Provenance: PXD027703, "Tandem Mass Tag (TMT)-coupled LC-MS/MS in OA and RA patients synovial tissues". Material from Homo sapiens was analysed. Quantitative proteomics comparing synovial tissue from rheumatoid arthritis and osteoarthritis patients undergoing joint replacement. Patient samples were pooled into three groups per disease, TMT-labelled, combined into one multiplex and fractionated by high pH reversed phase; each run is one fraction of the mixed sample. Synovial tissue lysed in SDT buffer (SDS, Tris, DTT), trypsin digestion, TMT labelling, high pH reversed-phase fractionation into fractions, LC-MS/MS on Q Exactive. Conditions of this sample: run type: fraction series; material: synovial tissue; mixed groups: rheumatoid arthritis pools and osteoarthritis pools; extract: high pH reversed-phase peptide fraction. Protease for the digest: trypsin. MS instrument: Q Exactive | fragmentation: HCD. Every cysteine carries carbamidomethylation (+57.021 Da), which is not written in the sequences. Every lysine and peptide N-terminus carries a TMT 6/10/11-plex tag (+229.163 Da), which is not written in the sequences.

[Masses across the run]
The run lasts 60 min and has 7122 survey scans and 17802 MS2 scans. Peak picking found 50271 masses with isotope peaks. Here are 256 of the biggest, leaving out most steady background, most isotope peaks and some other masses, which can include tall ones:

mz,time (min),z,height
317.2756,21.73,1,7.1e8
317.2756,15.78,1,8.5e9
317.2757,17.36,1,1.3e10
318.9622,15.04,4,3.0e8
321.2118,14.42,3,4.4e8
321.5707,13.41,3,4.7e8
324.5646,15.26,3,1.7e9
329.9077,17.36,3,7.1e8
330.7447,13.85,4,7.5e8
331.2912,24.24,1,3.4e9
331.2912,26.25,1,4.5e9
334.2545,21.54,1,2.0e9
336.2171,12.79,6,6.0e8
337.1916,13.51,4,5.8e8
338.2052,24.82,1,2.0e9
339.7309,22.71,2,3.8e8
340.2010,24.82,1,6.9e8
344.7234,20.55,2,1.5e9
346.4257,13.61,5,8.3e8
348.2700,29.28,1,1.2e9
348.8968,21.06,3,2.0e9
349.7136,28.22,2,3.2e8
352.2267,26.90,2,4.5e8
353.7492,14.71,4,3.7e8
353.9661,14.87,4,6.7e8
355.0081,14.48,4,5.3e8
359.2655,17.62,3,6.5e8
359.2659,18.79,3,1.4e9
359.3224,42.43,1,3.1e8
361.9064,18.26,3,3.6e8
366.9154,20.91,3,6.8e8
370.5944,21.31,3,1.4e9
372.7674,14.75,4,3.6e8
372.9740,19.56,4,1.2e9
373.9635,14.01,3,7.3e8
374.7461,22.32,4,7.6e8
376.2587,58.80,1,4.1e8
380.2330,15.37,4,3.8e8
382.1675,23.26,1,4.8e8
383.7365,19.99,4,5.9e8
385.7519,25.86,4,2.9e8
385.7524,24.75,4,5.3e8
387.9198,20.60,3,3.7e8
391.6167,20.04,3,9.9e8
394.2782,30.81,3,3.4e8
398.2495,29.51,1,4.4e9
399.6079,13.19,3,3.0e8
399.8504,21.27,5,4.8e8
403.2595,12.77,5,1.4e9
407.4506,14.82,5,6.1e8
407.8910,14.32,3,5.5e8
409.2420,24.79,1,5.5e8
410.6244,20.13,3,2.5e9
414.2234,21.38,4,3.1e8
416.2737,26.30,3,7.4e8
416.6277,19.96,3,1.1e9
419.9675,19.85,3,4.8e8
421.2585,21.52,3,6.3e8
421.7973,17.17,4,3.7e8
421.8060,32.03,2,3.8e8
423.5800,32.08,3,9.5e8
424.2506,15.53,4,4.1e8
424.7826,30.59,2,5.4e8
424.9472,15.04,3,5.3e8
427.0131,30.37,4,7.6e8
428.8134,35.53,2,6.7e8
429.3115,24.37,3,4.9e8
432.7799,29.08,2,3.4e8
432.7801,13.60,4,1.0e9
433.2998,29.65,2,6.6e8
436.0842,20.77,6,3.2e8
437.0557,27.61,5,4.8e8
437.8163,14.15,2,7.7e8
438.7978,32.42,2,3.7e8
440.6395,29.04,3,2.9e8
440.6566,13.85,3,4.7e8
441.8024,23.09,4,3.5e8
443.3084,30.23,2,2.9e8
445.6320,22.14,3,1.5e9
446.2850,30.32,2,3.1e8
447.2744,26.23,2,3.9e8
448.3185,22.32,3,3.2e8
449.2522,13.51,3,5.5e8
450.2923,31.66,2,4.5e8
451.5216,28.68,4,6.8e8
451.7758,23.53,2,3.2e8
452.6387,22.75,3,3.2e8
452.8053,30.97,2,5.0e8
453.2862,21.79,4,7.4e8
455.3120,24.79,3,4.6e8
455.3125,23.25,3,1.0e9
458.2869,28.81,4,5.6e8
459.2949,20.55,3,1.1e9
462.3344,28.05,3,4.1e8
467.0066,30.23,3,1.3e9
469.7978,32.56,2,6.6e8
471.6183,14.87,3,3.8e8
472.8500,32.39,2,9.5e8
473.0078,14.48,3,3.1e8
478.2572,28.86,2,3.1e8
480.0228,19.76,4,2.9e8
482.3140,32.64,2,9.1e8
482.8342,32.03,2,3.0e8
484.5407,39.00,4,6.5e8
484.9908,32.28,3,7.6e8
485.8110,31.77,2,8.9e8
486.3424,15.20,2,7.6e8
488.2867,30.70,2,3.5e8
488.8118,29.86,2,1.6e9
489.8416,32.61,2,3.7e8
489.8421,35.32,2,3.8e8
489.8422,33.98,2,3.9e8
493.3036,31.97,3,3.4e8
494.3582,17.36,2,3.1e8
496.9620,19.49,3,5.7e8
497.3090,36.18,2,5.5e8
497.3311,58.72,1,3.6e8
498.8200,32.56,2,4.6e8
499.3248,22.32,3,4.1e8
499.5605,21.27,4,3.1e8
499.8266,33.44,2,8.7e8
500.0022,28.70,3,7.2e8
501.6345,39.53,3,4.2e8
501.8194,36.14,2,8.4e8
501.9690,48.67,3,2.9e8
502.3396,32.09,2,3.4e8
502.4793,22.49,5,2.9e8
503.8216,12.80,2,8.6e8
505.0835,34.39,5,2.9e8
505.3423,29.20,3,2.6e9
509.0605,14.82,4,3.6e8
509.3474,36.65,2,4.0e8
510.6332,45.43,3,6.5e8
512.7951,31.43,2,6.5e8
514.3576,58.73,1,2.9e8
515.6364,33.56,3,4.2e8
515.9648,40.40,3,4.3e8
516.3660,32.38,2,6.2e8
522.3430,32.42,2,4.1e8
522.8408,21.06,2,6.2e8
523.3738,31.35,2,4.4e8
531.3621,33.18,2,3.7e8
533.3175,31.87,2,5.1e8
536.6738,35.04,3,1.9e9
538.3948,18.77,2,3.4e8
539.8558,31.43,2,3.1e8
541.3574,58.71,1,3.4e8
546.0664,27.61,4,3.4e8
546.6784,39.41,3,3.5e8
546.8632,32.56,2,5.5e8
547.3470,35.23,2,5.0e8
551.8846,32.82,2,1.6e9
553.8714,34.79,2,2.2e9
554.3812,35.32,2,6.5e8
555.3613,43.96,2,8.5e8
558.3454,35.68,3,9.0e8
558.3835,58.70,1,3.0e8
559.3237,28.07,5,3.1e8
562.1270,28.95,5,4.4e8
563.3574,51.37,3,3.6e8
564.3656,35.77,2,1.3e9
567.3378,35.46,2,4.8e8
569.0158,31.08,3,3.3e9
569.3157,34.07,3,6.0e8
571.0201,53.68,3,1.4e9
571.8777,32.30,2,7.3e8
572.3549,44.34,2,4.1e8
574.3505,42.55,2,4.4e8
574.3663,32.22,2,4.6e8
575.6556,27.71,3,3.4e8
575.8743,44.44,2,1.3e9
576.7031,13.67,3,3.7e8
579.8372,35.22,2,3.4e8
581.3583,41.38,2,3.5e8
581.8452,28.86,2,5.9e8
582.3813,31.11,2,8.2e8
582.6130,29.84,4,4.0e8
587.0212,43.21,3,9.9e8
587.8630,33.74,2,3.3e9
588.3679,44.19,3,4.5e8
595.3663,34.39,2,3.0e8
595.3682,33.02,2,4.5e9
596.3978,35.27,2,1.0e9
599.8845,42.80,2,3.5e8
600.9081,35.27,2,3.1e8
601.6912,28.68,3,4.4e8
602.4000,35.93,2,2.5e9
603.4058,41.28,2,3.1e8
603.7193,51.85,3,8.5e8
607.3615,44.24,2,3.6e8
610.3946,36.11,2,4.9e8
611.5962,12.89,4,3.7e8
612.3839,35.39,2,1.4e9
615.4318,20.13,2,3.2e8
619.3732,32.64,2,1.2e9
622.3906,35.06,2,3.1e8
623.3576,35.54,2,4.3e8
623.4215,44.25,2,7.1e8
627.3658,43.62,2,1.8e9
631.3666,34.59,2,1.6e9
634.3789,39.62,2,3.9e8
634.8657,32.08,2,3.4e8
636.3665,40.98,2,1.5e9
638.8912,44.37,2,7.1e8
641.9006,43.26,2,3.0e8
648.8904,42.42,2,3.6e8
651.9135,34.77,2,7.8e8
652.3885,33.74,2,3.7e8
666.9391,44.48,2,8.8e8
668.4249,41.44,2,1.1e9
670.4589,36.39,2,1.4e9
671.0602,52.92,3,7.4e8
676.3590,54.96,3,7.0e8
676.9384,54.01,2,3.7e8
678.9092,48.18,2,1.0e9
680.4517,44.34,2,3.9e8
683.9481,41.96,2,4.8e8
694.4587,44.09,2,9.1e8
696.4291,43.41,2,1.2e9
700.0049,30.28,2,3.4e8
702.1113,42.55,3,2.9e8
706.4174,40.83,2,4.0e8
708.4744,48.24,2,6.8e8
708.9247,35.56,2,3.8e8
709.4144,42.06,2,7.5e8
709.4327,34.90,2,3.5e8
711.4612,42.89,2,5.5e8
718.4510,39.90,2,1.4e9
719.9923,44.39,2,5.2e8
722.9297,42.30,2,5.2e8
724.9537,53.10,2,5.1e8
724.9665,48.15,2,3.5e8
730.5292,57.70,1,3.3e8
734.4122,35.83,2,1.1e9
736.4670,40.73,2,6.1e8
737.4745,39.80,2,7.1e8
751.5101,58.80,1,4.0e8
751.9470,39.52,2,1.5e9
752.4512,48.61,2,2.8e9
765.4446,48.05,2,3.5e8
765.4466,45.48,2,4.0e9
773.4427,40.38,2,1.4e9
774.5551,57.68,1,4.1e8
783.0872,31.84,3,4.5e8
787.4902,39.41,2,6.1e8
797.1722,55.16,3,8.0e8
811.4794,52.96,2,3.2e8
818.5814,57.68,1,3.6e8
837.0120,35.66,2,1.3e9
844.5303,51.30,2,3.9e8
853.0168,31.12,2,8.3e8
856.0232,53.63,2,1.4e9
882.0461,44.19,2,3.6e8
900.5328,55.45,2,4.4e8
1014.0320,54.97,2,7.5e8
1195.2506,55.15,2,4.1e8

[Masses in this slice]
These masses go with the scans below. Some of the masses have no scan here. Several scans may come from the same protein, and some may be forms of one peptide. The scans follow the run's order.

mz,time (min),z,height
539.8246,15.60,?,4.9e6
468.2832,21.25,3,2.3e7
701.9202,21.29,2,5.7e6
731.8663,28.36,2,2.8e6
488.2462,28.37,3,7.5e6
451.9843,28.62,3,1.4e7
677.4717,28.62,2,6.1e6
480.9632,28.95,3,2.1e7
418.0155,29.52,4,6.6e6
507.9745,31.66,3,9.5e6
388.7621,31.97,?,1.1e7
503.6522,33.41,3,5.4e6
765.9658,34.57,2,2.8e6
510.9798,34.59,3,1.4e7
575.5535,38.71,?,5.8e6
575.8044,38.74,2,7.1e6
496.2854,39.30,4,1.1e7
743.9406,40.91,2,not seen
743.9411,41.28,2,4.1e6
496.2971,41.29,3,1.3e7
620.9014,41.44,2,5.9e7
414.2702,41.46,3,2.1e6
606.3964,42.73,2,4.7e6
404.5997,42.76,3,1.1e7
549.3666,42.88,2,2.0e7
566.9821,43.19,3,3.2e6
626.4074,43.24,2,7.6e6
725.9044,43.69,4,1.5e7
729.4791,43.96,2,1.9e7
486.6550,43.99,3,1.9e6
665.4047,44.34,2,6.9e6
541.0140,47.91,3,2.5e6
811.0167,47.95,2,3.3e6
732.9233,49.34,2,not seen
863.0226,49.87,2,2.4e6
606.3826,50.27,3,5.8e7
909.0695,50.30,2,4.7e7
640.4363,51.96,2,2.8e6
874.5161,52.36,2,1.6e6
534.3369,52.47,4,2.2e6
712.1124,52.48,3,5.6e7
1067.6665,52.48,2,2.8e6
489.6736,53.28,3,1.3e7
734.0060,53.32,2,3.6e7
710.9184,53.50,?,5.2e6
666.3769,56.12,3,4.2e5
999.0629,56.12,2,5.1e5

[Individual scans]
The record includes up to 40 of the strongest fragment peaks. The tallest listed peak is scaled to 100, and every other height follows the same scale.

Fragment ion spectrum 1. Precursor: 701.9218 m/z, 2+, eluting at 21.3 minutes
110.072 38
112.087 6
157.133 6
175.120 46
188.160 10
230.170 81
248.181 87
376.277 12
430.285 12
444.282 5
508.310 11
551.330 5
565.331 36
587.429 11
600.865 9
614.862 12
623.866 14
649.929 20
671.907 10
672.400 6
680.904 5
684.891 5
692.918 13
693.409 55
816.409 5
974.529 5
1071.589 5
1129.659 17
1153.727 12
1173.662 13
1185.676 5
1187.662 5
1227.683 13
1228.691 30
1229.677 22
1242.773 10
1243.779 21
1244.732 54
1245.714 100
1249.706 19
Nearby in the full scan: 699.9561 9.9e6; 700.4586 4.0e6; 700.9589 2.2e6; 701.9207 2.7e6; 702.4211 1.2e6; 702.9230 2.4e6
Annotated peaks: {"175.120": "y1", "816.409": "y6", "587.429": "b1", "508.310": "b4(2+)", "1129.659": "b5", "565.331": "b5(2+)", "614.862": "b6(2+)", "692.918": "precursor-H2O(2+)", "693.409": "precursor-NH3(2+)", "112.087": "immonium R-NH3", "230.170": "cleaved tag"}
Likeliest peptide: KNWQNVR [high, 85%]
Protein: Large ribosomal subunit protein uL1 (RPL10A, P62906)

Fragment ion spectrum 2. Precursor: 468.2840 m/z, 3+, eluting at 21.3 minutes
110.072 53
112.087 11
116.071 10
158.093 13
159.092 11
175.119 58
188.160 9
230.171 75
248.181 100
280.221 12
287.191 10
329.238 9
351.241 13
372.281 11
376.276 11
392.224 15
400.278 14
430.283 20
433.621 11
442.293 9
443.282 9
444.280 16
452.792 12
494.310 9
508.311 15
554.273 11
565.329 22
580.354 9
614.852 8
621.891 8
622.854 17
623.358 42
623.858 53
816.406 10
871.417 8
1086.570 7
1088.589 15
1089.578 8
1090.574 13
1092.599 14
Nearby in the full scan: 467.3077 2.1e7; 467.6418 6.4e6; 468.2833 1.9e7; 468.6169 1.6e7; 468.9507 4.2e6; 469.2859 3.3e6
The same neutral mass as scan 1, at another charge and at about the same time. The peaks in common include that scan's b4(2+), b5(2+), b6(2+), y1 and y6.
Annotated peaks: {"175.119": "y1", "816.406": "y6", "351.241": "b2(2+)", "444.280": "b3(2+)", "508.311": "b4(2+)", "565.329": "b5(2+)", "614.852": "b6(2+)", "158.093": "y1-NH3", "112.087": "immonium R-NH3", "159.092": "immonium W", "230.171": "cleaved tag"}
Likeliest peptide: KNWQNVR [very high, 99%]
Protein: Large ribosomal subunit protein uL1 (RPL10A, P62906)

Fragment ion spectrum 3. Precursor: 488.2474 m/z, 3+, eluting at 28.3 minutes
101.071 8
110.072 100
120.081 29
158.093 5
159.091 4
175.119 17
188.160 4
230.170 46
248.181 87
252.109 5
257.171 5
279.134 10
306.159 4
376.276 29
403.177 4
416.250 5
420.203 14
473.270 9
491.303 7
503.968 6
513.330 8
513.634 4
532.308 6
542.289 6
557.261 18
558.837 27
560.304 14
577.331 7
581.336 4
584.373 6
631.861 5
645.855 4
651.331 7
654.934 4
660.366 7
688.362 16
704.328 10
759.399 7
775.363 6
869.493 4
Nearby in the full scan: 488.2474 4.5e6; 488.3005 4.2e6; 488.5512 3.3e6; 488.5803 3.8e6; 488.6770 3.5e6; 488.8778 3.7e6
Annotated peaks: {"175.119": "y1", "306.159": "y2", "420.203": "y3", "557.261": "y4", "279.134": "y4(2+)", "704.328": "y5", "775.363": "y6", "416.250": "b1", "473.270": "b2", "560.304": "b3", "688.362": "b4", "759.399": "b5", "158.093": "y1-NH3", "403.177": "y3-NH3", "542.289": "b3-H2O", "532.308": "a3", "660.366": "a4", "252.109": "HN internal", "101.071": "immonium Q", "110.072": "immonium H", "120.081": "immonium F", "159.091": "immonium W", "230.170": "cleaved tag"}
Likeliest peptide: WGSQAFHNMR [very high, 99%]
Protein: Cytoplasmic aconitate hydratase (ACO1, P21399)

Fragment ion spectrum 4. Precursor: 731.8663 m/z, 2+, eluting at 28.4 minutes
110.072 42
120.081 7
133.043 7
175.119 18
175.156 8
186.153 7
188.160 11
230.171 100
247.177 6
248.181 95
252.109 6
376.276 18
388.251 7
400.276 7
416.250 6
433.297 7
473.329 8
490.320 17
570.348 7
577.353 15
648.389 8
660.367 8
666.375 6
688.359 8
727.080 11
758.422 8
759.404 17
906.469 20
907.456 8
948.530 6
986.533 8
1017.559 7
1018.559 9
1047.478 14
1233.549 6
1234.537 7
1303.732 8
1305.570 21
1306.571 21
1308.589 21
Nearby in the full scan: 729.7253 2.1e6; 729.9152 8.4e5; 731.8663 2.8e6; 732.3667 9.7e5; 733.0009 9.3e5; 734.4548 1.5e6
Same neutral mass as scan 3, in a different charge state and at about the same time. Recurring here: that scan's b1, b4, b5 and y1.
Annotated peaks: {"175.119": "y1", "1047.478": "y9", "416.250": "b1", "688.359": "b4", "759.404": "b5", "906.469": "b6", "388.251": "a1", "660.367": "a4", "110.072": "immonium H", "120.081": "immonium F", "230.171": "cleaved tag"}
Likeliest peptide: WGSQAFHNMR [very high, 99%]
Protein: Cytoplasmic aconitate hydratase (ACO1, P21399)

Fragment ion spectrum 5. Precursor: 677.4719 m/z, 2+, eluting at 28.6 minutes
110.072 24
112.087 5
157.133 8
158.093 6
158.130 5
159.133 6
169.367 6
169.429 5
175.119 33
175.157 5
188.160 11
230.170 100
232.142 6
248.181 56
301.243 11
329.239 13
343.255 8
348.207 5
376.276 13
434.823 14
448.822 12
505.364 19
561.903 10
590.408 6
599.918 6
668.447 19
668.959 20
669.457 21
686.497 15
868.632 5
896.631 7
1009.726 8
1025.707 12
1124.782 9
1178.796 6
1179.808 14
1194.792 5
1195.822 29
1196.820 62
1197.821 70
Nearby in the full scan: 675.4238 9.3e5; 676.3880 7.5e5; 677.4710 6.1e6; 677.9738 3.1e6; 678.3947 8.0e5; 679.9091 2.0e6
Annotated peaks: {"175.119": "y1", "232.142": "y2", "668.447": "y6", "1025.707": "y7", "329.239": "b1", "686.497": "b2", "896.631": "b4", "448.822": "b4(2+)", "1009.726": "b5", "505.364": "b5(2+)", "561.903": "b6(2+)", "158.093": "y1-NH3", "301.243": "a1", "668.959": "precursor-NH3(2+)", "112.087": "immonium R-NH3", "230.170": "cleaved tag", "669.457": "precursor-NH3(2+) isotope"}
Likeliest peptide: VKPIIIGR [very high, 99%]
Protein: Isocitrate dehydrogenase [NADP] cytoplasmic (IDH1, O75874)

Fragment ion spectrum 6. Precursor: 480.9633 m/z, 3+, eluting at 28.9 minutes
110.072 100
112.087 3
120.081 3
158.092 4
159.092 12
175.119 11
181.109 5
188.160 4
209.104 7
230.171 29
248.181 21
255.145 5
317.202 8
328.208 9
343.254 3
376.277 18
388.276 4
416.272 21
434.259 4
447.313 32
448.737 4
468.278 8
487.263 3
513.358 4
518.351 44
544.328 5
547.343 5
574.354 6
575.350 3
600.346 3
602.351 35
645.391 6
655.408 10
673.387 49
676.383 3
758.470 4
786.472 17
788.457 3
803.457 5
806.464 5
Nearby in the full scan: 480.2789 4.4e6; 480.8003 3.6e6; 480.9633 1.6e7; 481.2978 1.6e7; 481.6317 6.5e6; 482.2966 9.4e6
Annotated peaks: {"376.277": "y1", "447.313": "y2", "518.351": "y3", "655.408": "y4", "328.208": "y4(2+)", "317.202": "b1", "416.272": "b2", "602.351": "b3", "673.387": "b4", "786.472": "b5", "388.276": "a2", "574.354": "a3", "645.391": "a4", "181.109": "HA-CO internal", "209.104": "HA internal", "110.072": "immonium H", "159.092": "immonium W", "230.171": "cleaved tag"}
Likeliest peptide: SVWAIHAAK [very high, 99%]
Protein: Nebulin (NEB, P20929)

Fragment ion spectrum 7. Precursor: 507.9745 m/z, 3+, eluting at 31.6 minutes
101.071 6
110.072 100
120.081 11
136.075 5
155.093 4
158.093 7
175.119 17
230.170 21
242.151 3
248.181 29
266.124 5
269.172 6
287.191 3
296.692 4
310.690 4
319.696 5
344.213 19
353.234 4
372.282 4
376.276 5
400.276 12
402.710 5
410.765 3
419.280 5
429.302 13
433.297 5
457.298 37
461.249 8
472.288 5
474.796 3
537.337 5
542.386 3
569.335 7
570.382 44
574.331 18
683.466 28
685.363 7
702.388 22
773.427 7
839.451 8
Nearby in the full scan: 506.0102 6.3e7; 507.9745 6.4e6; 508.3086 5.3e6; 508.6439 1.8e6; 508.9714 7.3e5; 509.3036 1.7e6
Annotated peaks: {"175.119": "y1", "461.249": "y4", "574.331": "y5", "702.388": "y6", "839.451": "y7", "344.213": "b1", "457.298": "b2", "570.382": "b3", "683.466": "b4", "410.765": "b5(2+)", "474.796": "b6(2+)", "158.093": "y1-NH3", "685.363": "y6-NH3", "429.302": "a2", "542.386": "a3", "242.151": "QL internal", "266.124": "HQ internal", "101.071": "immonium Q", "110.072": "immonium H", "230.170": "cleaved tag"}
Likeliest peptide: NILLHQLQSAR [very high, 99%]
Protein: 2'-5'-oligoadenylate synthase 2 (OAS2, P29728)

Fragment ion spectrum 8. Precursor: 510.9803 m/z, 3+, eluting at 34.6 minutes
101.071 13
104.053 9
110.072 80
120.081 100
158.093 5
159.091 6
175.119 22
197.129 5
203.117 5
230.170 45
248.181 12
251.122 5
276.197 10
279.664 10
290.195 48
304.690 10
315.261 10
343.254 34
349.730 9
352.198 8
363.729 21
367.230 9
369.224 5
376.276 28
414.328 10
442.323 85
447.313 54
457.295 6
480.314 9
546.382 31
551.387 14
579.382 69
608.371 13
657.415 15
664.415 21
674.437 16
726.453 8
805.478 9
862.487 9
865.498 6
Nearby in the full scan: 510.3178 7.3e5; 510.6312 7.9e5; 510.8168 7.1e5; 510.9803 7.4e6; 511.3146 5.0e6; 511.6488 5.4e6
Annotated peaks: {"376.276": "y1", "447.313": "y2", "546.382": "y3", "674.437": "y4", "805.478": "y5", "343.254": "b1", "442.323": "b2", "579.382": "b3", "290.195": "b3(2+)", "726.453": "b4", "363.729": "b4(2+)", "657.415": "y4-NH3", "315.261": "a1", "414.328": "a2", "551.387": "a3", "101.071": "immonium Q", "104.053": "immonium M", "110.072": "immonium H", "120.081": "immonium F", "230.170": "cleaved tag"}
Likeliest peptide: LVHFMQVAK [very high, 99%]
Protein: Nebulin (NEB, P20929)

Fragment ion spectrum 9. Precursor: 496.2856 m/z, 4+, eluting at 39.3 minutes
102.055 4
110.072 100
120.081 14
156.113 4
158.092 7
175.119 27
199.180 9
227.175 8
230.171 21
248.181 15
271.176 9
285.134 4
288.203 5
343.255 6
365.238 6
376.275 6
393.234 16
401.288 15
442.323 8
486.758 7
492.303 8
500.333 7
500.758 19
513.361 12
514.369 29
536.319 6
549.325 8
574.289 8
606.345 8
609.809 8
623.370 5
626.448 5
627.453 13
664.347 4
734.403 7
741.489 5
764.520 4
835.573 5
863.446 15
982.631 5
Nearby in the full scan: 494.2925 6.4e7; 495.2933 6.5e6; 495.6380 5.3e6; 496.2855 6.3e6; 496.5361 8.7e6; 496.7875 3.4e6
Annotated peaks: {"175.119": "y1", "288.203": "y2", "401.288": "y3", "514.369": "y4", "627.453": "y5", "764.520": "y6", "393.234": "b1", "492.303": "b2", "549.325": "b3", "606.345": "b4", "734.403": "b5", "863.446": "b6", "500.758": "b7(2+)", "574.289": "b8(2+)", "609.809": "b9(2+)", "158.092": "y1-NH3", "271.176": "y2-NH3", "365.238": "a1", "199.180": "LL-CO internal", "227.175": "LL internal", "285.134": "HF internal", "102.055": "immonium E", "110.072": "immonium H", "120.081": "immonium F", "230.171": "cleaved tag"}
Likeliest peptide: YVGGQEHFAHLLILR [very high, 99%]
Protein: Alpha-1-acid glycoprotein 1 (ORM1, P02763)

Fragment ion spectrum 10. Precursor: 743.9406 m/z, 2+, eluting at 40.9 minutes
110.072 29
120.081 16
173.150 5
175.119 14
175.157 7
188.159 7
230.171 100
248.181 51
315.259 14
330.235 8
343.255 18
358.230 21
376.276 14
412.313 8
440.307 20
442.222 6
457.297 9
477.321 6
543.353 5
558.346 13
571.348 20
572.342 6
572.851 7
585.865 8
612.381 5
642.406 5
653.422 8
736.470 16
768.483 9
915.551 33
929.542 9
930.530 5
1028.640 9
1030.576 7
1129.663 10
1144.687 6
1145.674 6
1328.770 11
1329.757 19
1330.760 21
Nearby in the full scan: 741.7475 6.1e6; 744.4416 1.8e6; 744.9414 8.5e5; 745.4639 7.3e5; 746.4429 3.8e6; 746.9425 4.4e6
Annotated peaks: {"175.119": "y1", "929.542": "y7", "1030.576": "y8", "1129.663": "y9", "358.230": "b1", "457.297": "b2", "558.346": "b3", "768.483": "b5", "915.551": "b6", "1028.640": "b7", "442.222": "y3-NH3", "330.235": "a1", "110.072": "immonium H", "120.081": "immonium F", "230.171": "cleaved tag"}
Likeliest peptide: QVTPLFIHFR [very high, 99%]
Protein: Aminopeptidase N (ANPEP, P15144)

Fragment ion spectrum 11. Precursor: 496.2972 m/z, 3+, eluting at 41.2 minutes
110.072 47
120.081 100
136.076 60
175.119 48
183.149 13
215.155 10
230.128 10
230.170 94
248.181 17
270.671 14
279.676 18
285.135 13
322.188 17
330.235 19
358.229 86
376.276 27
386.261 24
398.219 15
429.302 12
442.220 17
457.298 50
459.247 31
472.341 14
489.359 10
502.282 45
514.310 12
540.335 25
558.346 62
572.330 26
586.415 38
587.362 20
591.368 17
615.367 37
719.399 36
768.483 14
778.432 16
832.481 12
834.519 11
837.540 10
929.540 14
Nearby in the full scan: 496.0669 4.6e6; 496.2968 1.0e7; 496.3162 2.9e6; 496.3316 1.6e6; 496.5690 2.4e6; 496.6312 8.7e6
Same neutral mass as scan 10, in a different charge state and at about the same time. Recurring here: scan 10's b1, b2, b3, b5, y1 and y7.
Annotated peaks: {"175.119": "y1", "322.188": "y2", "459.247": "y3", "230.128": "y3(2+)", "572.330": "y4", "719.399": "y5", "832.481": "y6", "929.540": "y7", "358.229": "b1", "457.298": "b2", "558.346": "b3", "768.483": "b5", "442.220": "y3-NH3", "540.335": "b3-H2O", "330.235": "a1", "429.302": "a2", "285.135": "HF internal", "398.219": "FIH internal", "110.072": "immonium H", "120.081": "immonium F", "230.170": "cleaved tag"}
Likeliest peptide: QVTPLFIHFR [very high, 99%]
Protein: Aminopeptidase N (ANPEP, P15144)

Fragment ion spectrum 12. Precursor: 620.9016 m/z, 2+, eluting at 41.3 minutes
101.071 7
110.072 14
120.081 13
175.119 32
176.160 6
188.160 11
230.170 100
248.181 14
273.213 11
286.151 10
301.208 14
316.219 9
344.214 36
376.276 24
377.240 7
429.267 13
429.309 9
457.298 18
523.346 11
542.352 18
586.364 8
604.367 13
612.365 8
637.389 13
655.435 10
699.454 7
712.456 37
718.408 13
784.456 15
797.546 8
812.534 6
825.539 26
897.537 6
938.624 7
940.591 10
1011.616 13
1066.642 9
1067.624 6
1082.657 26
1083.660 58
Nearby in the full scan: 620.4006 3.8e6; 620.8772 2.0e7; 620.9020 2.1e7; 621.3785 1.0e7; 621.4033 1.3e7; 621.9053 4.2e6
Annotated peaks: {"175.119": "y1", "586.364": "y5", "699.454": "y6", "812.534": "y7", "940.591": "y8", "301.208": "b1", "429.267": "b2", "542.352": "b3", "655.435": "b4", "712.456": "b5", "825.539": "b6", "938.624": "b7", "286.151": "y2-NH3", "273.213": "a1", "797.546": "a6", "101.071": "immonium Q", "230.170": "cleaved tag"}
Likeliest peptide: AQLLGLIQR [very high, 99%]
Protein: GTPase IMAP family member 4 (GIMAP4, Q9NUV9)

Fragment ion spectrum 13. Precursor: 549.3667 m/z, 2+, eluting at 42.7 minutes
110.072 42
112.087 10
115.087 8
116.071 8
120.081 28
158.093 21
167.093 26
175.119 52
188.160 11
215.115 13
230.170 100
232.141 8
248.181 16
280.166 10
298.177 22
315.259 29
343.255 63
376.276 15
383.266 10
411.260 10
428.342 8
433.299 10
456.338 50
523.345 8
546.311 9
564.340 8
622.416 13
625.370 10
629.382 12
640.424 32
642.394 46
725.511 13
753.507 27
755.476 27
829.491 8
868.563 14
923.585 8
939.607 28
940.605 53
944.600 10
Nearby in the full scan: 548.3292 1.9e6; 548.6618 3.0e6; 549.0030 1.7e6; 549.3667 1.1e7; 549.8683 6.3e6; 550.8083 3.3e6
Annotated peaks: {"175.119": "y1", "232.141": "y2", "642.394": "y6", "755.476": "y7", "343.255": "b1", "456.338": "b2", "640.424": "b4", "753.507": "b5", "158.093": "y1-NH3", "215.115": "y2-NH3", "625.370": "y6-NH3", "622.416": "b4-H2O", "315.259": "a1", "428.342": "a2", "725.511": "a5", "280.166": "LPS-H2O internal", "298.177": "LPS internal", "411.260": "LPSL internal", "112.087": "immonium R-NH3", "230.170": "cleaved tag"}
Likeliest peptide: LLPSLIGR [very high, 99%]
Protein: Ribosomal L1 domain-containing protein 1 (RSL1D1, O76021)

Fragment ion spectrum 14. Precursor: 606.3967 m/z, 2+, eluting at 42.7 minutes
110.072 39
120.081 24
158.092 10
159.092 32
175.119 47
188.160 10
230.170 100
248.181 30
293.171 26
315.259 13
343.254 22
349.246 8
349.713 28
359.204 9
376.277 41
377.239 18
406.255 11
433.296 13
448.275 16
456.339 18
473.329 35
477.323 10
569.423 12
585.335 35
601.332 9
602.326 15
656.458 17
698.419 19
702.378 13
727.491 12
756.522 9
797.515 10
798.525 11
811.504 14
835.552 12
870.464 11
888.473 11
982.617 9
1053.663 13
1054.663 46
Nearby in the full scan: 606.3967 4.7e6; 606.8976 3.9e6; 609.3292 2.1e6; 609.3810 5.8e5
Annotated peaks: {"175.119": "y1", "835.552": "y7", "377.239": "b1", "448.275": "b2", "585.335": "b3", "698.419": "b4", "349.713": "b4(2+)", "811.504": "b5", "406.255": "b5(2+)", "158.092": "y1-NH3", "349.246": "a1", "110.072": "immonium H", "120.081": "immonium F", "230.170": "cleaved tag"}
Likeliest peptide: FAHLLILR [very high, 99%]
Protein: Alpha-1-acid glycoprotein 1 (ORM1, P02763)

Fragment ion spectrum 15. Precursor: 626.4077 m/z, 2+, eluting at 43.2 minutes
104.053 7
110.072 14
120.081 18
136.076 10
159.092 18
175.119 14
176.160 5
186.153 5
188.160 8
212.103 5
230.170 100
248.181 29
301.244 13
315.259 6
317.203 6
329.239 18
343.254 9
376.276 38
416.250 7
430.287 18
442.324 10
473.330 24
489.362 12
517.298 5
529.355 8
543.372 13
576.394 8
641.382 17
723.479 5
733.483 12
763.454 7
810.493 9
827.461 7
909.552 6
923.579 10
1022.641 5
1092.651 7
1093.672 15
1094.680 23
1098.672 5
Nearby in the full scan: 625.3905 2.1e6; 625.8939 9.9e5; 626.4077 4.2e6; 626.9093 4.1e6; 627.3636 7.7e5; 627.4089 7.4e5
Annotated peaks: {"376.276": "y1", "489.362": "y2", "576.394": "y3", "810.493": "y5", "923.579": "y6", "329.239": "b1", "442.324": "b2", "529.355": "b3", "763.454": "b5", "301.244": "a1", "120.081": "immonium F", "230.170": "cleaved tag"}
Likeliest peptide: VLSFSLK [very high, 98%]
Protein: 2'-5'-oligoadenylate synthase 2 (OAS2, P29728)

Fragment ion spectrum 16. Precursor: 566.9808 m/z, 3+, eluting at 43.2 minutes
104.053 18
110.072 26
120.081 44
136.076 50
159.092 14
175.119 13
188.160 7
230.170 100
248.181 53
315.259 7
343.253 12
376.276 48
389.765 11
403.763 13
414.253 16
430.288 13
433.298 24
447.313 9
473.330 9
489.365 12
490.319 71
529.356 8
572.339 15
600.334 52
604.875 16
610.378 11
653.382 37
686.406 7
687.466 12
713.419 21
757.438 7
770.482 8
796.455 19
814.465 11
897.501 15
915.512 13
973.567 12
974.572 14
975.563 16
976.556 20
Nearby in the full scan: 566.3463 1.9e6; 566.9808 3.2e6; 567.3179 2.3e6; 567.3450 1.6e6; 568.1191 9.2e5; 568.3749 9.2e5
Annotated peaks: {"376.276": "y1", "433.298": "y2", "490.319": "y3", "653.382": "y4", "414.253": "b2", "600.334": "b3", "713.419": "b4", "814.465": "b5", "915.512": "b6", "796.455": "b5-H2O", "897.501": "b6-H2O", "572.339": "a3", "104.053": "immonium M", "136.076": "immonium Y", "159.092": "immonium W", "230.170": "cleaved tag"}
Likeliest peptide: PSWITTMYGGK [very high, 99%]
Protein: Lysosomal Pro-X carboxypeptidase (PRCP, P42785)

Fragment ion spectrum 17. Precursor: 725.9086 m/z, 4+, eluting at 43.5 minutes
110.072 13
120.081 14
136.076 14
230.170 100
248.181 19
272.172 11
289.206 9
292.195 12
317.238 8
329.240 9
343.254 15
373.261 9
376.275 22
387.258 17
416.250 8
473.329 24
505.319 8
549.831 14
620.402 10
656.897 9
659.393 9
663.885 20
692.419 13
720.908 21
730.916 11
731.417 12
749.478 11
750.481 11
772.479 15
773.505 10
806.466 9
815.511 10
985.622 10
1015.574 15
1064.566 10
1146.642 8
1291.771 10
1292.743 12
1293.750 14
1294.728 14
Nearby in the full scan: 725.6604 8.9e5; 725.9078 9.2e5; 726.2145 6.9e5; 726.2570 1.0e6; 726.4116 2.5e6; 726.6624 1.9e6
Annotated peaks: {"272.172": "y2", "815.511": "y4", "985.622": "y6", "730.916": "y10(2+)", "1064.566": "y16(2+)", "416.250": "b1", "773.505": "b2", "387.258": "b2(2+)", "549.831": "b5(2+)", "663.885": "b7(2+)", "720.908": "b8(2+)", "136.076": "immonium Y", "230.170": "cleaved tag", "731.417": "y10(2+) isotope"}
Likeliest peptide: WKPPMIDNPSYQGIWKPR [high, 90%]
Protein: Calnexin (CANX, P27824)

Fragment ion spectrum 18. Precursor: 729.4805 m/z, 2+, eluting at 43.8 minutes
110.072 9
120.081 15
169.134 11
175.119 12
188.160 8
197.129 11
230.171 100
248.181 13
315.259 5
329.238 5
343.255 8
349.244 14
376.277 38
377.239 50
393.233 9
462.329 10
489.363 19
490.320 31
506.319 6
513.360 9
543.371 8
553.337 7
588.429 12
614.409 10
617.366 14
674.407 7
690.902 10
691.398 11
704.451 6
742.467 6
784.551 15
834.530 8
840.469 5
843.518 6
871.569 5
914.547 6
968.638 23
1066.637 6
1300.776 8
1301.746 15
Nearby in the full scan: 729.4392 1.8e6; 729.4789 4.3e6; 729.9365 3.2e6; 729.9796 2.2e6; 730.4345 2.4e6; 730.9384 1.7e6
Annotated peaks: {"376.277": "y1", "489.363": "y2", "588.429": "y3", "784.551": "y5", "968.638": "y7", "377.239": "b1", "490.320": "b2", "674.407": "b4", "349.244": "a1", "462.329": "a2", "169.134": "PV-CO internal", "197.129": "PV internal", "120.081": "immonium F", "230.171": "cleaved tag"}
Likeliest peptide: FLPSPVVIK [very high, 99%]
Protein: Cullin-3 (CUL3, Q13618)

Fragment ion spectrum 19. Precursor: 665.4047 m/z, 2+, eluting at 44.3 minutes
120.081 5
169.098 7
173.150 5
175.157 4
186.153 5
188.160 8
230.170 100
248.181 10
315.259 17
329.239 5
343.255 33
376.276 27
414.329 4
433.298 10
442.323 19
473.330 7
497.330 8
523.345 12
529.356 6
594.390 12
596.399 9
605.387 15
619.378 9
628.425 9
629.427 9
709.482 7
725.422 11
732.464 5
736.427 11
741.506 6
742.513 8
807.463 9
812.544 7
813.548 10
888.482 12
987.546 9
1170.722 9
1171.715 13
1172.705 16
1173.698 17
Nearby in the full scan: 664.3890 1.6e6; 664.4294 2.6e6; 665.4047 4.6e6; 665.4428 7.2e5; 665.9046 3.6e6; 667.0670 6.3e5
Annotated peaks: {"376.276": "y1", "523.345": "y2", "725.422": "y4", "888.482": "y5", "987.546": "y6", "343.255": "b1", "442.323": "b2", "605.387": "b3", "736.427": "b4", "807.463": "b5", "315.259": "a1", "414.329": "a2", "120.081": "immonium F", "230.170": "cleaved tag"}
Likeliest peptide: LVYMAFK [very high, 99%]
Protein: Dihydropyrimidinase-related protein 2 (DPYSL2, Q16555)

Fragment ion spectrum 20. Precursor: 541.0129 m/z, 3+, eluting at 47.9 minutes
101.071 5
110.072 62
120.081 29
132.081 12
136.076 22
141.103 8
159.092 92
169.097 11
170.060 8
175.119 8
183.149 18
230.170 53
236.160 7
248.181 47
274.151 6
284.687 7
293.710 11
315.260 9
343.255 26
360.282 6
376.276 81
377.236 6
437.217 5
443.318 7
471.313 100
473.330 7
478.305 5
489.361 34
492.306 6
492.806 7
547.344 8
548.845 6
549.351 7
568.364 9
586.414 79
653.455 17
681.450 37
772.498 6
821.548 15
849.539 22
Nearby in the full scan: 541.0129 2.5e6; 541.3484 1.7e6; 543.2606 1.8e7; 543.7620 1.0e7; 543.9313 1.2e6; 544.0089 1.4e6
Annotated peaks: {"376.276": "y1", "489.361": "y2", "586.414": "y3", "293.710": "y3(2+)", "772.498": "y4", "343.255": "b1", "471.313": "b2", "568.364": "b3", "681.450": "b4", "849.539": "b6", "315.260": "a1", "443.318": "a2", "653.455": "a4", "821.548": "a6", "141.103": "PA-CO internal", "169.097": "PA internal", "101.071": "immonium Q", "159.092": "immonium W", "230.170": "cleaved tag"}
Likeliest peptide: LQPLPAWPIK [very high, 99%]
Protein: Lysosomal Pro-X carboxypeptidase (PRCP, P42785)

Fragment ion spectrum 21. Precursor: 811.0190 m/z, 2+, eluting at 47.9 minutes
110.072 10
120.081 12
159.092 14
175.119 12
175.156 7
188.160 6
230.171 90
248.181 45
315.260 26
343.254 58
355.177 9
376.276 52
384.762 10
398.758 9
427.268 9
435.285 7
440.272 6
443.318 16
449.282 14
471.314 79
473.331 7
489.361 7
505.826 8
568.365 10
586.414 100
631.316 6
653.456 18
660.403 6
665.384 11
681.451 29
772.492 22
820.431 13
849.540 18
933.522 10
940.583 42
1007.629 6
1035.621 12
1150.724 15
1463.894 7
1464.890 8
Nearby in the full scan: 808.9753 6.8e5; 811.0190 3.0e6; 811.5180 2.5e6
The same neutral mass as scan 20, in a different charge state and at about the same time. The peaks in common include that scan's b2, b3, b4, b6, y1, y2, y3 and y4.
Annotated peaks: {"376.276": "y1", "489.361": "y2", "586.414": "y3", "772.492": "y4", "940.583": "y6", "1150.724": "y8", "343.254": "b1", "471.314": "b2", "568.365": "b3", "681.451": "b4", "849.540": "b6", "1035.621": "b7", "315.260": "a1", "443.318": "a2", "653.456": "a4", "1007.629": "a7", "355.177": "PAW internal", "159.092": "immonium W", "230.171": "cleaved tag"}
Likeliest peptide: LQPLPAWPIK [very high, 99%]
Protein: Lysosomal Pro-X carboxypeptidase (PRCP, P42785)

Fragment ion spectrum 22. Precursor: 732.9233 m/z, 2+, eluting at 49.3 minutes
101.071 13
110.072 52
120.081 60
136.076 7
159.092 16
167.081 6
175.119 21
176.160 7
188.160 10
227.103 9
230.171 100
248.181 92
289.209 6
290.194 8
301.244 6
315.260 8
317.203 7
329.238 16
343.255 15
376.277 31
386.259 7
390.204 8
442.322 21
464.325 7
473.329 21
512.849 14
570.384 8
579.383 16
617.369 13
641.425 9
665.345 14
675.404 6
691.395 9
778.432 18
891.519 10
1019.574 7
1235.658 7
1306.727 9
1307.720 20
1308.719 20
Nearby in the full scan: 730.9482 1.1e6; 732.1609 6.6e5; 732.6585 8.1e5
Annotated peaks: {"175.119": "y1", "317.203": "b1", "665.345": "b4", "778.432": "b5", "891.519": "b6", "1019.574": "b7", "289.209": "a1", "101.071": "immonium Q", "120.081": "immonium F", "230.171": "cleaved tag"}
Likeliest peptide: SFSNLIQAVTR [high, 90%]
Protein: Aminopeptidase N (ANPEP, P15144)

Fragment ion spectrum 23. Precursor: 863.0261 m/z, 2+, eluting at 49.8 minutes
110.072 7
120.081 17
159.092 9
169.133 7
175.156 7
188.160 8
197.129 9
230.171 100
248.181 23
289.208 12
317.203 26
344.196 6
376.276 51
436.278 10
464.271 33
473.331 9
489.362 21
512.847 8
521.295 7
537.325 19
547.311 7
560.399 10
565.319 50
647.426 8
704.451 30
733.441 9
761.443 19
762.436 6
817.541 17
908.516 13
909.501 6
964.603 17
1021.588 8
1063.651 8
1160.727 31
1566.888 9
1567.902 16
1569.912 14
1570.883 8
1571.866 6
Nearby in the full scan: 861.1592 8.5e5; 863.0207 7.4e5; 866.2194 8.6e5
Annotated peaks: {"376.276": "y1", "489.362": "y2", "560.399": "y3", "647.426": "y4", "704.451": "y5", "817.541": "y6", "964.603": "y7", "1160.727": "y9", "317.203": "b1", "464.271": "b2", "565.319": "b3", "761.443": "b5", "908.516": "b6", "1021.588": "b7", "547.311": "b3-H2O", "289.208": "a1", "436.278": "a2", "537.325": "a3", "733.441": "a5", "169.133": "PV-CO internal", "197.129": "PV internal", "344.196": "PVF internal", "120.081": "immonium F", "230.171": "cleaved tag"}
Likeliest peptide: SFTPVFLGSALK [very high, 99%]
Protein: Elongation factor G, mitochondrial (GFM1, Q96RP9)

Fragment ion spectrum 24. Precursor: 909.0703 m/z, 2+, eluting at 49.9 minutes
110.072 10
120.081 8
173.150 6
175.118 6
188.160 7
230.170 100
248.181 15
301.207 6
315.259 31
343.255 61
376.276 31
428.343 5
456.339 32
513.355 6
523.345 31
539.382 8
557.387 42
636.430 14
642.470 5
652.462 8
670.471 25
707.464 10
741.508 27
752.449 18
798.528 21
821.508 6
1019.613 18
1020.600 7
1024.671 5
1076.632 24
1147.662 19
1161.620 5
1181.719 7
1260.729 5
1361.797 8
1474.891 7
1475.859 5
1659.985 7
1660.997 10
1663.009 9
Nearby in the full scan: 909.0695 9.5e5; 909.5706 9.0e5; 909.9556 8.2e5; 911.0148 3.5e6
Annotated peaks: {"376.276": "y1", "523.345": "y2", "636.430": "y3", "707.464": "y4", "821.508": "y5", "1019.613": "y7", "1076.632": "y8", "1147.662": "y9", "1361.797": "y11", "1474.891": "y12", "343.255": "b1", "456.339": "b2", "557.387": "b3", "670.471": "b4", "741.508": "b5", "798.528": "b6", "1181.719": "b10", "539.382": "b3-H2O", "652.462": "b4-H2O", "315.259": "a1", "428.343": "a2", "120.081": "immonium F", "230.170": "cleaved tag"}
Likeliest peptide: IITLAGPTNAIFK [very high, 99%]
Protein: Poly(rC)-binding protein 2 (PCBP2, Q15366)

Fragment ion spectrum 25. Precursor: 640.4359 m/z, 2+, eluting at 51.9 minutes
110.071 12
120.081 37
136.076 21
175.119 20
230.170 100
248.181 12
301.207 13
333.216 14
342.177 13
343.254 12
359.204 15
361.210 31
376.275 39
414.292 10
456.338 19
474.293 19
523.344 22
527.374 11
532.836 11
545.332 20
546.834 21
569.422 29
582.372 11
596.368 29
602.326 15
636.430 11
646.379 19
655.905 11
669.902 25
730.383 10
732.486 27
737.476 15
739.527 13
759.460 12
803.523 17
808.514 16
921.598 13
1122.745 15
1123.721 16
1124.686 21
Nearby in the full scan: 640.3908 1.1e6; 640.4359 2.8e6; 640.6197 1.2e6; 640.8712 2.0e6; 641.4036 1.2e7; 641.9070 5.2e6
Annotated peaks: {"175.119": "y1", "301.207": "b1", "414.292": "b2", "527.374": "b3", "739.527": "b5", "230.170": "cleaved tag"}
Likeliest peptide: ALLLVVPLGR [moderate, 75%]
Protein: GTPase IMAP family member 4 (GIMAP4, Q9NUV9), if the peptide is right

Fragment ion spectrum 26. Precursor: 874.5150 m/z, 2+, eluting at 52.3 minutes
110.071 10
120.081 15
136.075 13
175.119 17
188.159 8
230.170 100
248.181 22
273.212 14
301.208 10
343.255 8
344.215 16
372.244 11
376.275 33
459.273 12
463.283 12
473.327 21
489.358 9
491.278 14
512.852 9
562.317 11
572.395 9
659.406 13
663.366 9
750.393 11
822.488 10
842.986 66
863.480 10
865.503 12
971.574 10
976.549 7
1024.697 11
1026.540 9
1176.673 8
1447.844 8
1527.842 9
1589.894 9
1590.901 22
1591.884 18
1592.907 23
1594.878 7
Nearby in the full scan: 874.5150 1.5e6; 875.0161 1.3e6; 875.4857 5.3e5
Annotated peaks: {"175.119": "y1", "976.549": "y8", "1176.673": "y10", "1447.844": "y13", "301.208": "b1", "372.244": "b2", "459.273": "b3", "659.406": "b5", "971.574": "b8", "273.212": "a1", "865.503": "precursor-H2O(2+)", "136.075": "immonium Y", "230.170": "cleaved tag"}
Likeliest peptide: AASISLAQYLINVR [very high, 99%]
Protein: Poly(rC)-binding protein 2 (PCBP2, Q15366)

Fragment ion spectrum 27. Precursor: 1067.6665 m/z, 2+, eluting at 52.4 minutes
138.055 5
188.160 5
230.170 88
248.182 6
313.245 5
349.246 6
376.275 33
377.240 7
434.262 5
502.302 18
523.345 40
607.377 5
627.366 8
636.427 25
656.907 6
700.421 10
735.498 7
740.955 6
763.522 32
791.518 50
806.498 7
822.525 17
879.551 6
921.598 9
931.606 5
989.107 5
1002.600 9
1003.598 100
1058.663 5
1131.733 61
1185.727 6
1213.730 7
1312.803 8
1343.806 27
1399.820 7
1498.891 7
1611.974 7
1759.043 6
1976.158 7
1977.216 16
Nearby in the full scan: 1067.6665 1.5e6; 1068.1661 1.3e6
Annotated peaks: {"376.275": "y1", "523.345": "y2", "636.427": "y3", "735.498": "y4", "822.525": "y5", "921.598": "y6", "1131.733": "y8", "1343.806": "y10", "879.551": "y12(2+)", "377.240": "b1", "434.262": "b2", "791.518": "b3", "1003.598": "b5", "1213.730": "b7", "607.377": "b7(2+)", "1312.803": "b8", "656.907": "b8(2+)", "1399.820": "b9", "700.421": "b9(2+)", "1498.891": "b10", "1611.974": "b11", "806.498": "b11(2+)", "1759.043": "b12", "740.955": "b10-H2O(2+)", "349.246": "a1", "763.522": "a3", "1058.663": "precursor-H2O(2+)", "627.366": "GKPD internal", "230.170": "cleaved tag"}
Likeliest peptide: FGKPDPIVSVIFK [very high, 99%]
Protein: Myoferlin (MYOF, Q9NZM1)

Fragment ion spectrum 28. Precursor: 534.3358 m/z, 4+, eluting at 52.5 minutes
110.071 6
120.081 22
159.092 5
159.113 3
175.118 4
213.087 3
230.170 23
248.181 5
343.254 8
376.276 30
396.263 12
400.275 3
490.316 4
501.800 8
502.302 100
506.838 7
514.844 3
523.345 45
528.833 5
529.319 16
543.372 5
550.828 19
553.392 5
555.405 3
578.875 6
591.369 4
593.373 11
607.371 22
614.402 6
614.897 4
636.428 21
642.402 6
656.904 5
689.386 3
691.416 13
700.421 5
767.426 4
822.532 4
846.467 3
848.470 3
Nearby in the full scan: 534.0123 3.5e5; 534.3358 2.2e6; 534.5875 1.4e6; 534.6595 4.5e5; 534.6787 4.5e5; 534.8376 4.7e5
The same neutral mass as scan 27, at another charge and at about the same time. The peaks in common include that scan's b7(2+), b8(2+), b9(2+), y1, y2, y3 and y5.
Annotated peaks: {"376.276": "y1", "523.345": "y2", "636.428": "y3", "822.532": "y5", "396.263": "b3(2+)", "502.302": "b5(2+)", "550.828": "b6(2+)", "607.371": "b7(2+)", "656.904": "b8(2+)", "700.421": "b9(2+)", "691.416": "b9-H2O(2+)", "213.087": "PD internal", "120.081": "immonium F", "230.170": "cleaved tag"}
Likeliest peptide: FGKPDPIVSVIFK [very high, 99%]
Protein: Myoferlin (MYOF, Q9NZM1)

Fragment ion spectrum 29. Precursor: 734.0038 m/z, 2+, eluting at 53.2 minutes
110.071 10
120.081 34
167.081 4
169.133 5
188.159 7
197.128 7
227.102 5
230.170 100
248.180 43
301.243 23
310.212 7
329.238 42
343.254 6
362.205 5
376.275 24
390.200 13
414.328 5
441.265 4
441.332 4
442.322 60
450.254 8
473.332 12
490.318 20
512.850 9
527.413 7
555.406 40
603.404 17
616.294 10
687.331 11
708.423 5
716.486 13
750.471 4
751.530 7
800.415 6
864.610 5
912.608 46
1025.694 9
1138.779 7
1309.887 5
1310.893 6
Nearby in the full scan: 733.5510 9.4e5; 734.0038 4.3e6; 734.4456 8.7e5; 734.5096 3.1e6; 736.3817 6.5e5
Annotated peaks: {"376.275": "y1", "490.318": "y2", "603.404": "y3", "716.486": "y4", "912.608": "y6", "1025.694": "y7", "1138.779": "y8", "329.238": "b1", "442.322": "b2", "555.406": "b3", "751.530": "b5", "864.610": "b6", "301.243": "a1", "414.328": "a2", "527.413": "a3", "169.133": "PV-CO internal", "197.128": "PV internal", "310.212": "LPV internal", "230.170": "cleaved tag"}
Likeliest peptide: VLLPVLLNK [high, 90%]
Protein: Syntaxin-binding protein 3 (STXBP3, O00186)

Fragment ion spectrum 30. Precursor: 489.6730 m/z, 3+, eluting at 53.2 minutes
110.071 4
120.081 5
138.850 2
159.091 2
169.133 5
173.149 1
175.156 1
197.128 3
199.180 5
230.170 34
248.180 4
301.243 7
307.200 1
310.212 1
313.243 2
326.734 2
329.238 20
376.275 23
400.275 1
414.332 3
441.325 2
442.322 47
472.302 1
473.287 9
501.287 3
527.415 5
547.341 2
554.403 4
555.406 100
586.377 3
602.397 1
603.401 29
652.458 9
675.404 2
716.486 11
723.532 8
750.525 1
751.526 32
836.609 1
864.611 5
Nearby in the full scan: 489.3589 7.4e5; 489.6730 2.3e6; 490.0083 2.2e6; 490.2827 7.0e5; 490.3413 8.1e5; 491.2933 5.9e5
The same neutral mass as scan 29, at another charge and at about the same time. Shared peaks include scan 29's b1, b2, b3, b5, b6, y1, y3 and y4.
Annotated peaks: {"376.275": "y1", "603.401": "y3", "716.486": "y4", "329.238": "b1", "442.322": "b2", "555.406": "b3", "652.458": "b4", "751.526": "b5", "864.611": "b6", "473.287": "y2-NH3", "586.377": "y3-NH3", "301.243": "a1", "414.332": "a2", "527.415": "a3", "723.532": "a5", "169.133": "PV-CO internal", "197.128": "PV internal", "310.212": "LPV internal", "230.170": "cleaved tag"}
Likeliest peptide: VLLPVLLNK [very high, 99%]
Protein: Syntaxin-binding protein 3 (STXBP3, O00186)

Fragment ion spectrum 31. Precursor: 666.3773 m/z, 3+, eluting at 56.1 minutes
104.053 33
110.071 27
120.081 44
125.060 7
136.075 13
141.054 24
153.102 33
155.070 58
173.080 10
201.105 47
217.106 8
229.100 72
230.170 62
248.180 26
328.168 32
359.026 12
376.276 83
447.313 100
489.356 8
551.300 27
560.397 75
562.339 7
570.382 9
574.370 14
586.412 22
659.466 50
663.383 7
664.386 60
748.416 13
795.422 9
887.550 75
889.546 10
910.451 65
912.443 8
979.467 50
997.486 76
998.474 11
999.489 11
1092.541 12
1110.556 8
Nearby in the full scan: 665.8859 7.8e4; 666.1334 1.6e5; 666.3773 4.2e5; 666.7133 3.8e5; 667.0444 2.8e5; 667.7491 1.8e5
Annotated peaks: {"376.276": "y1", "447.313": "y2", "560.397": "y3", "659.466": "y4", "887.550": "y6", "551.300": "b3", "664.386": "b4", "795.422": "b5", "910.451": "b6", "997.486": "b7", "979.467": "b7-H2O", "201.105": "PM-CO internal", "229.100": "PM internal", "328.168": "PMV internal", "104.053": "immonium M", "120.081": "immonium F", "230.170": "cleaved tag"}
Likeliest peptide: FSSLMDSIPMVLAK [very high, 99%]
Protein: Nebulin (NEB, P20929)

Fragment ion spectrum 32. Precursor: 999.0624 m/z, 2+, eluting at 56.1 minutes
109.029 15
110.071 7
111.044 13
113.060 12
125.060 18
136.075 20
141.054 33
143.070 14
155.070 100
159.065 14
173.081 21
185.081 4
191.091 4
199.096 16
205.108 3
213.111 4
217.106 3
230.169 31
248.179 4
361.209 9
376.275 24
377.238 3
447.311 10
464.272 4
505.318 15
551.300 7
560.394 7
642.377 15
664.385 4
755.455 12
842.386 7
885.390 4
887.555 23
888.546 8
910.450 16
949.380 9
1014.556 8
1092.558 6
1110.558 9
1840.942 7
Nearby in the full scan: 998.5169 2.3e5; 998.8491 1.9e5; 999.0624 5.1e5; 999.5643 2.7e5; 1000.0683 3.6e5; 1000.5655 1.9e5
Same neutral mass as scan 31, in a different charge state and at about the same time. Recurring here: scan 31's b3, b4, b6, y1, y2, y3 and y6.
Annotated peaks: {"376.275": "y1", "447.311": "y2", "560.394": "y3", "887.555": "y6", "377.238": "b1", "464.272": "b2", "551.300": "b3", "664.385": "b4", "910.450": "b6", "1110.558": "b8", "1092.558": "b8-H2O", "230.169": "cleaved tag"}
Likeliest peptide: FSSLMDSIPMVLAK [very high, 99%]
Protein: Nebulin (NEB, P20929)

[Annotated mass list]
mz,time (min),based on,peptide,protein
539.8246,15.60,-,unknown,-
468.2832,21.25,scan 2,KNWQNVR,RPL10A
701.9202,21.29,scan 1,KNWQNVR,RPL10A
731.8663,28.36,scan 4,WGSQAFHNMR,ACO1
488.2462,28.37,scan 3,WGSQAFHNMR,ACO1
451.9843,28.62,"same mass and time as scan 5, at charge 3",VKPIIIGR,IDH1
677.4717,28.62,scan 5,VKPIIIGR,IDH1
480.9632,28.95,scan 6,SVWAIHAAK,NEB
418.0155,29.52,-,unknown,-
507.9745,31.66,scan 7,NILLHQLQSAR,OAS2
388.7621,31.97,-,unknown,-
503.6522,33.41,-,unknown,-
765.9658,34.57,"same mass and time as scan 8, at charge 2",LVHFMQVAK,NEB
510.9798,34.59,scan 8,LVHFMQVAK,NEB
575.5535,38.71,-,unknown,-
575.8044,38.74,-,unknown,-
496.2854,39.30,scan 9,YVGGQEHFAHLLILR,ORM1
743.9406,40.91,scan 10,QVTPLFIHFR,ANPEP
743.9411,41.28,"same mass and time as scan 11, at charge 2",QVTPLFIHFR,ANPEP
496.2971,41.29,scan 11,QVTPLFIHFR,ANPEP
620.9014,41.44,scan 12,AQLLGLIQR,GIMAP4
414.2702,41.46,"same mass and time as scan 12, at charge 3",AQLLGLIQR,GIMAP4
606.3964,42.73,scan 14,FAHLLILR,ORM1
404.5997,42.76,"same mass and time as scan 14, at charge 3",FAHLLILR,ORM1
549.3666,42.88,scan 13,LLPSLIGR,RSL1D1
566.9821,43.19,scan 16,PSWITTMYGGK,PRCP
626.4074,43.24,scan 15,VLSFSLK,OAS2
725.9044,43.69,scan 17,WKPPMIDNPSYQGIWKPR,CANX
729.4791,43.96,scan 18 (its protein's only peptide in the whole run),FLPSPVVIK,CUL3 (rests on one peptide)
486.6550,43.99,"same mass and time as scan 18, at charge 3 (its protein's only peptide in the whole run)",FLPSPVVIK,CUL3 (rests on one peptide)
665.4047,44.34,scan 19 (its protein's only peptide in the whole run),LVYMAFK,DPYSL2 (rests on one peptide)
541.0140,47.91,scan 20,LQPLPAWPIK,PRCP
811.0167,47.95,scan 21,LQPLPAWPIK,PRCP
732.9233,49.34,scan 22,SFSNLIQAVTR,ANPEP
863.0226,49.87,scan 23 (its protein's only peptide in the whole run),SFTPVFLGSALK,GFM1 (rests on one peptide)
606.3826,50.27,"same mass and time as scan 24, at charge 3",IITLAGPTNAIFK,PCBP2
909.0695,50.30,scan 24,IITLAGPTNAIFK,PCBP2
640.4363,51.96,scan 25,ALLLVVPLGR (uncertain),"GIMAP4, if the peptide is right"
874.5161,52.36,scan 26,AASISLAQYLINVR,PCBP2
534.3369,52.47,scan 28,FGKPDPIVSVIFK,MYOF
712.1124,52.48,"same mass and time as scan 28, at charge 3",FGKPDPIVSVIFK,MYOF
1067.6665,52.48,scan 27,FGKPDPIVSVIFK,MYOF
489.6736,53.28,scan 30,VLLPVLLNK,STXBP3
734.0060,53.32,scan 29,VLLPVLLNK,STXBP3
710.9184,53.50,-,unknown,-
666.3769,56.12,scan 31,FSSLMDSIPMVLAK,NEB
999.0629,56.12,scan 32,FSSLMDSIPMVLAK,NEB

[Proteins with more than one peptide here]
- Scans 6, 8, 31 and 32: 3 peptides of Nebulin (NEB, P20929). These scans cover residues 1843-1851, 2699-2712 and 4275-4283 of its 8525 residues.
- Scans 7 and 15: 2 peptides of 2'-5'-oligoadenylate synthase 2 (OAS2, P29728). These scans cover residues 278-288 and 464-470 of its 719 residues.
- Scans 9 and 14: 2 peptides of Alpha-1-acid glycoprotein 1 (ORM1, P02763). These scans cover residues 109-123 of its 201 residues.
- Scans 10, 11 and 22: 2 peptides of Aminopeptidase N (ANPEP, P15144). These scans cover residues 725-734 and 897-907 of its 967 residues.
- Scans 16, 20 and 21: 2 peptides of Lysosomal Pro-X carboxypeptidase (PRCP, P42785). These scans cover residues 298-307 and 404-414 of its 496 residues.
- Scans 24 and 26: 2 peptides of Poly(rC)-binding protein 2 (PCBP2, Q15366). These scans cover residues 58-70 and 341-354 of its 365 residues.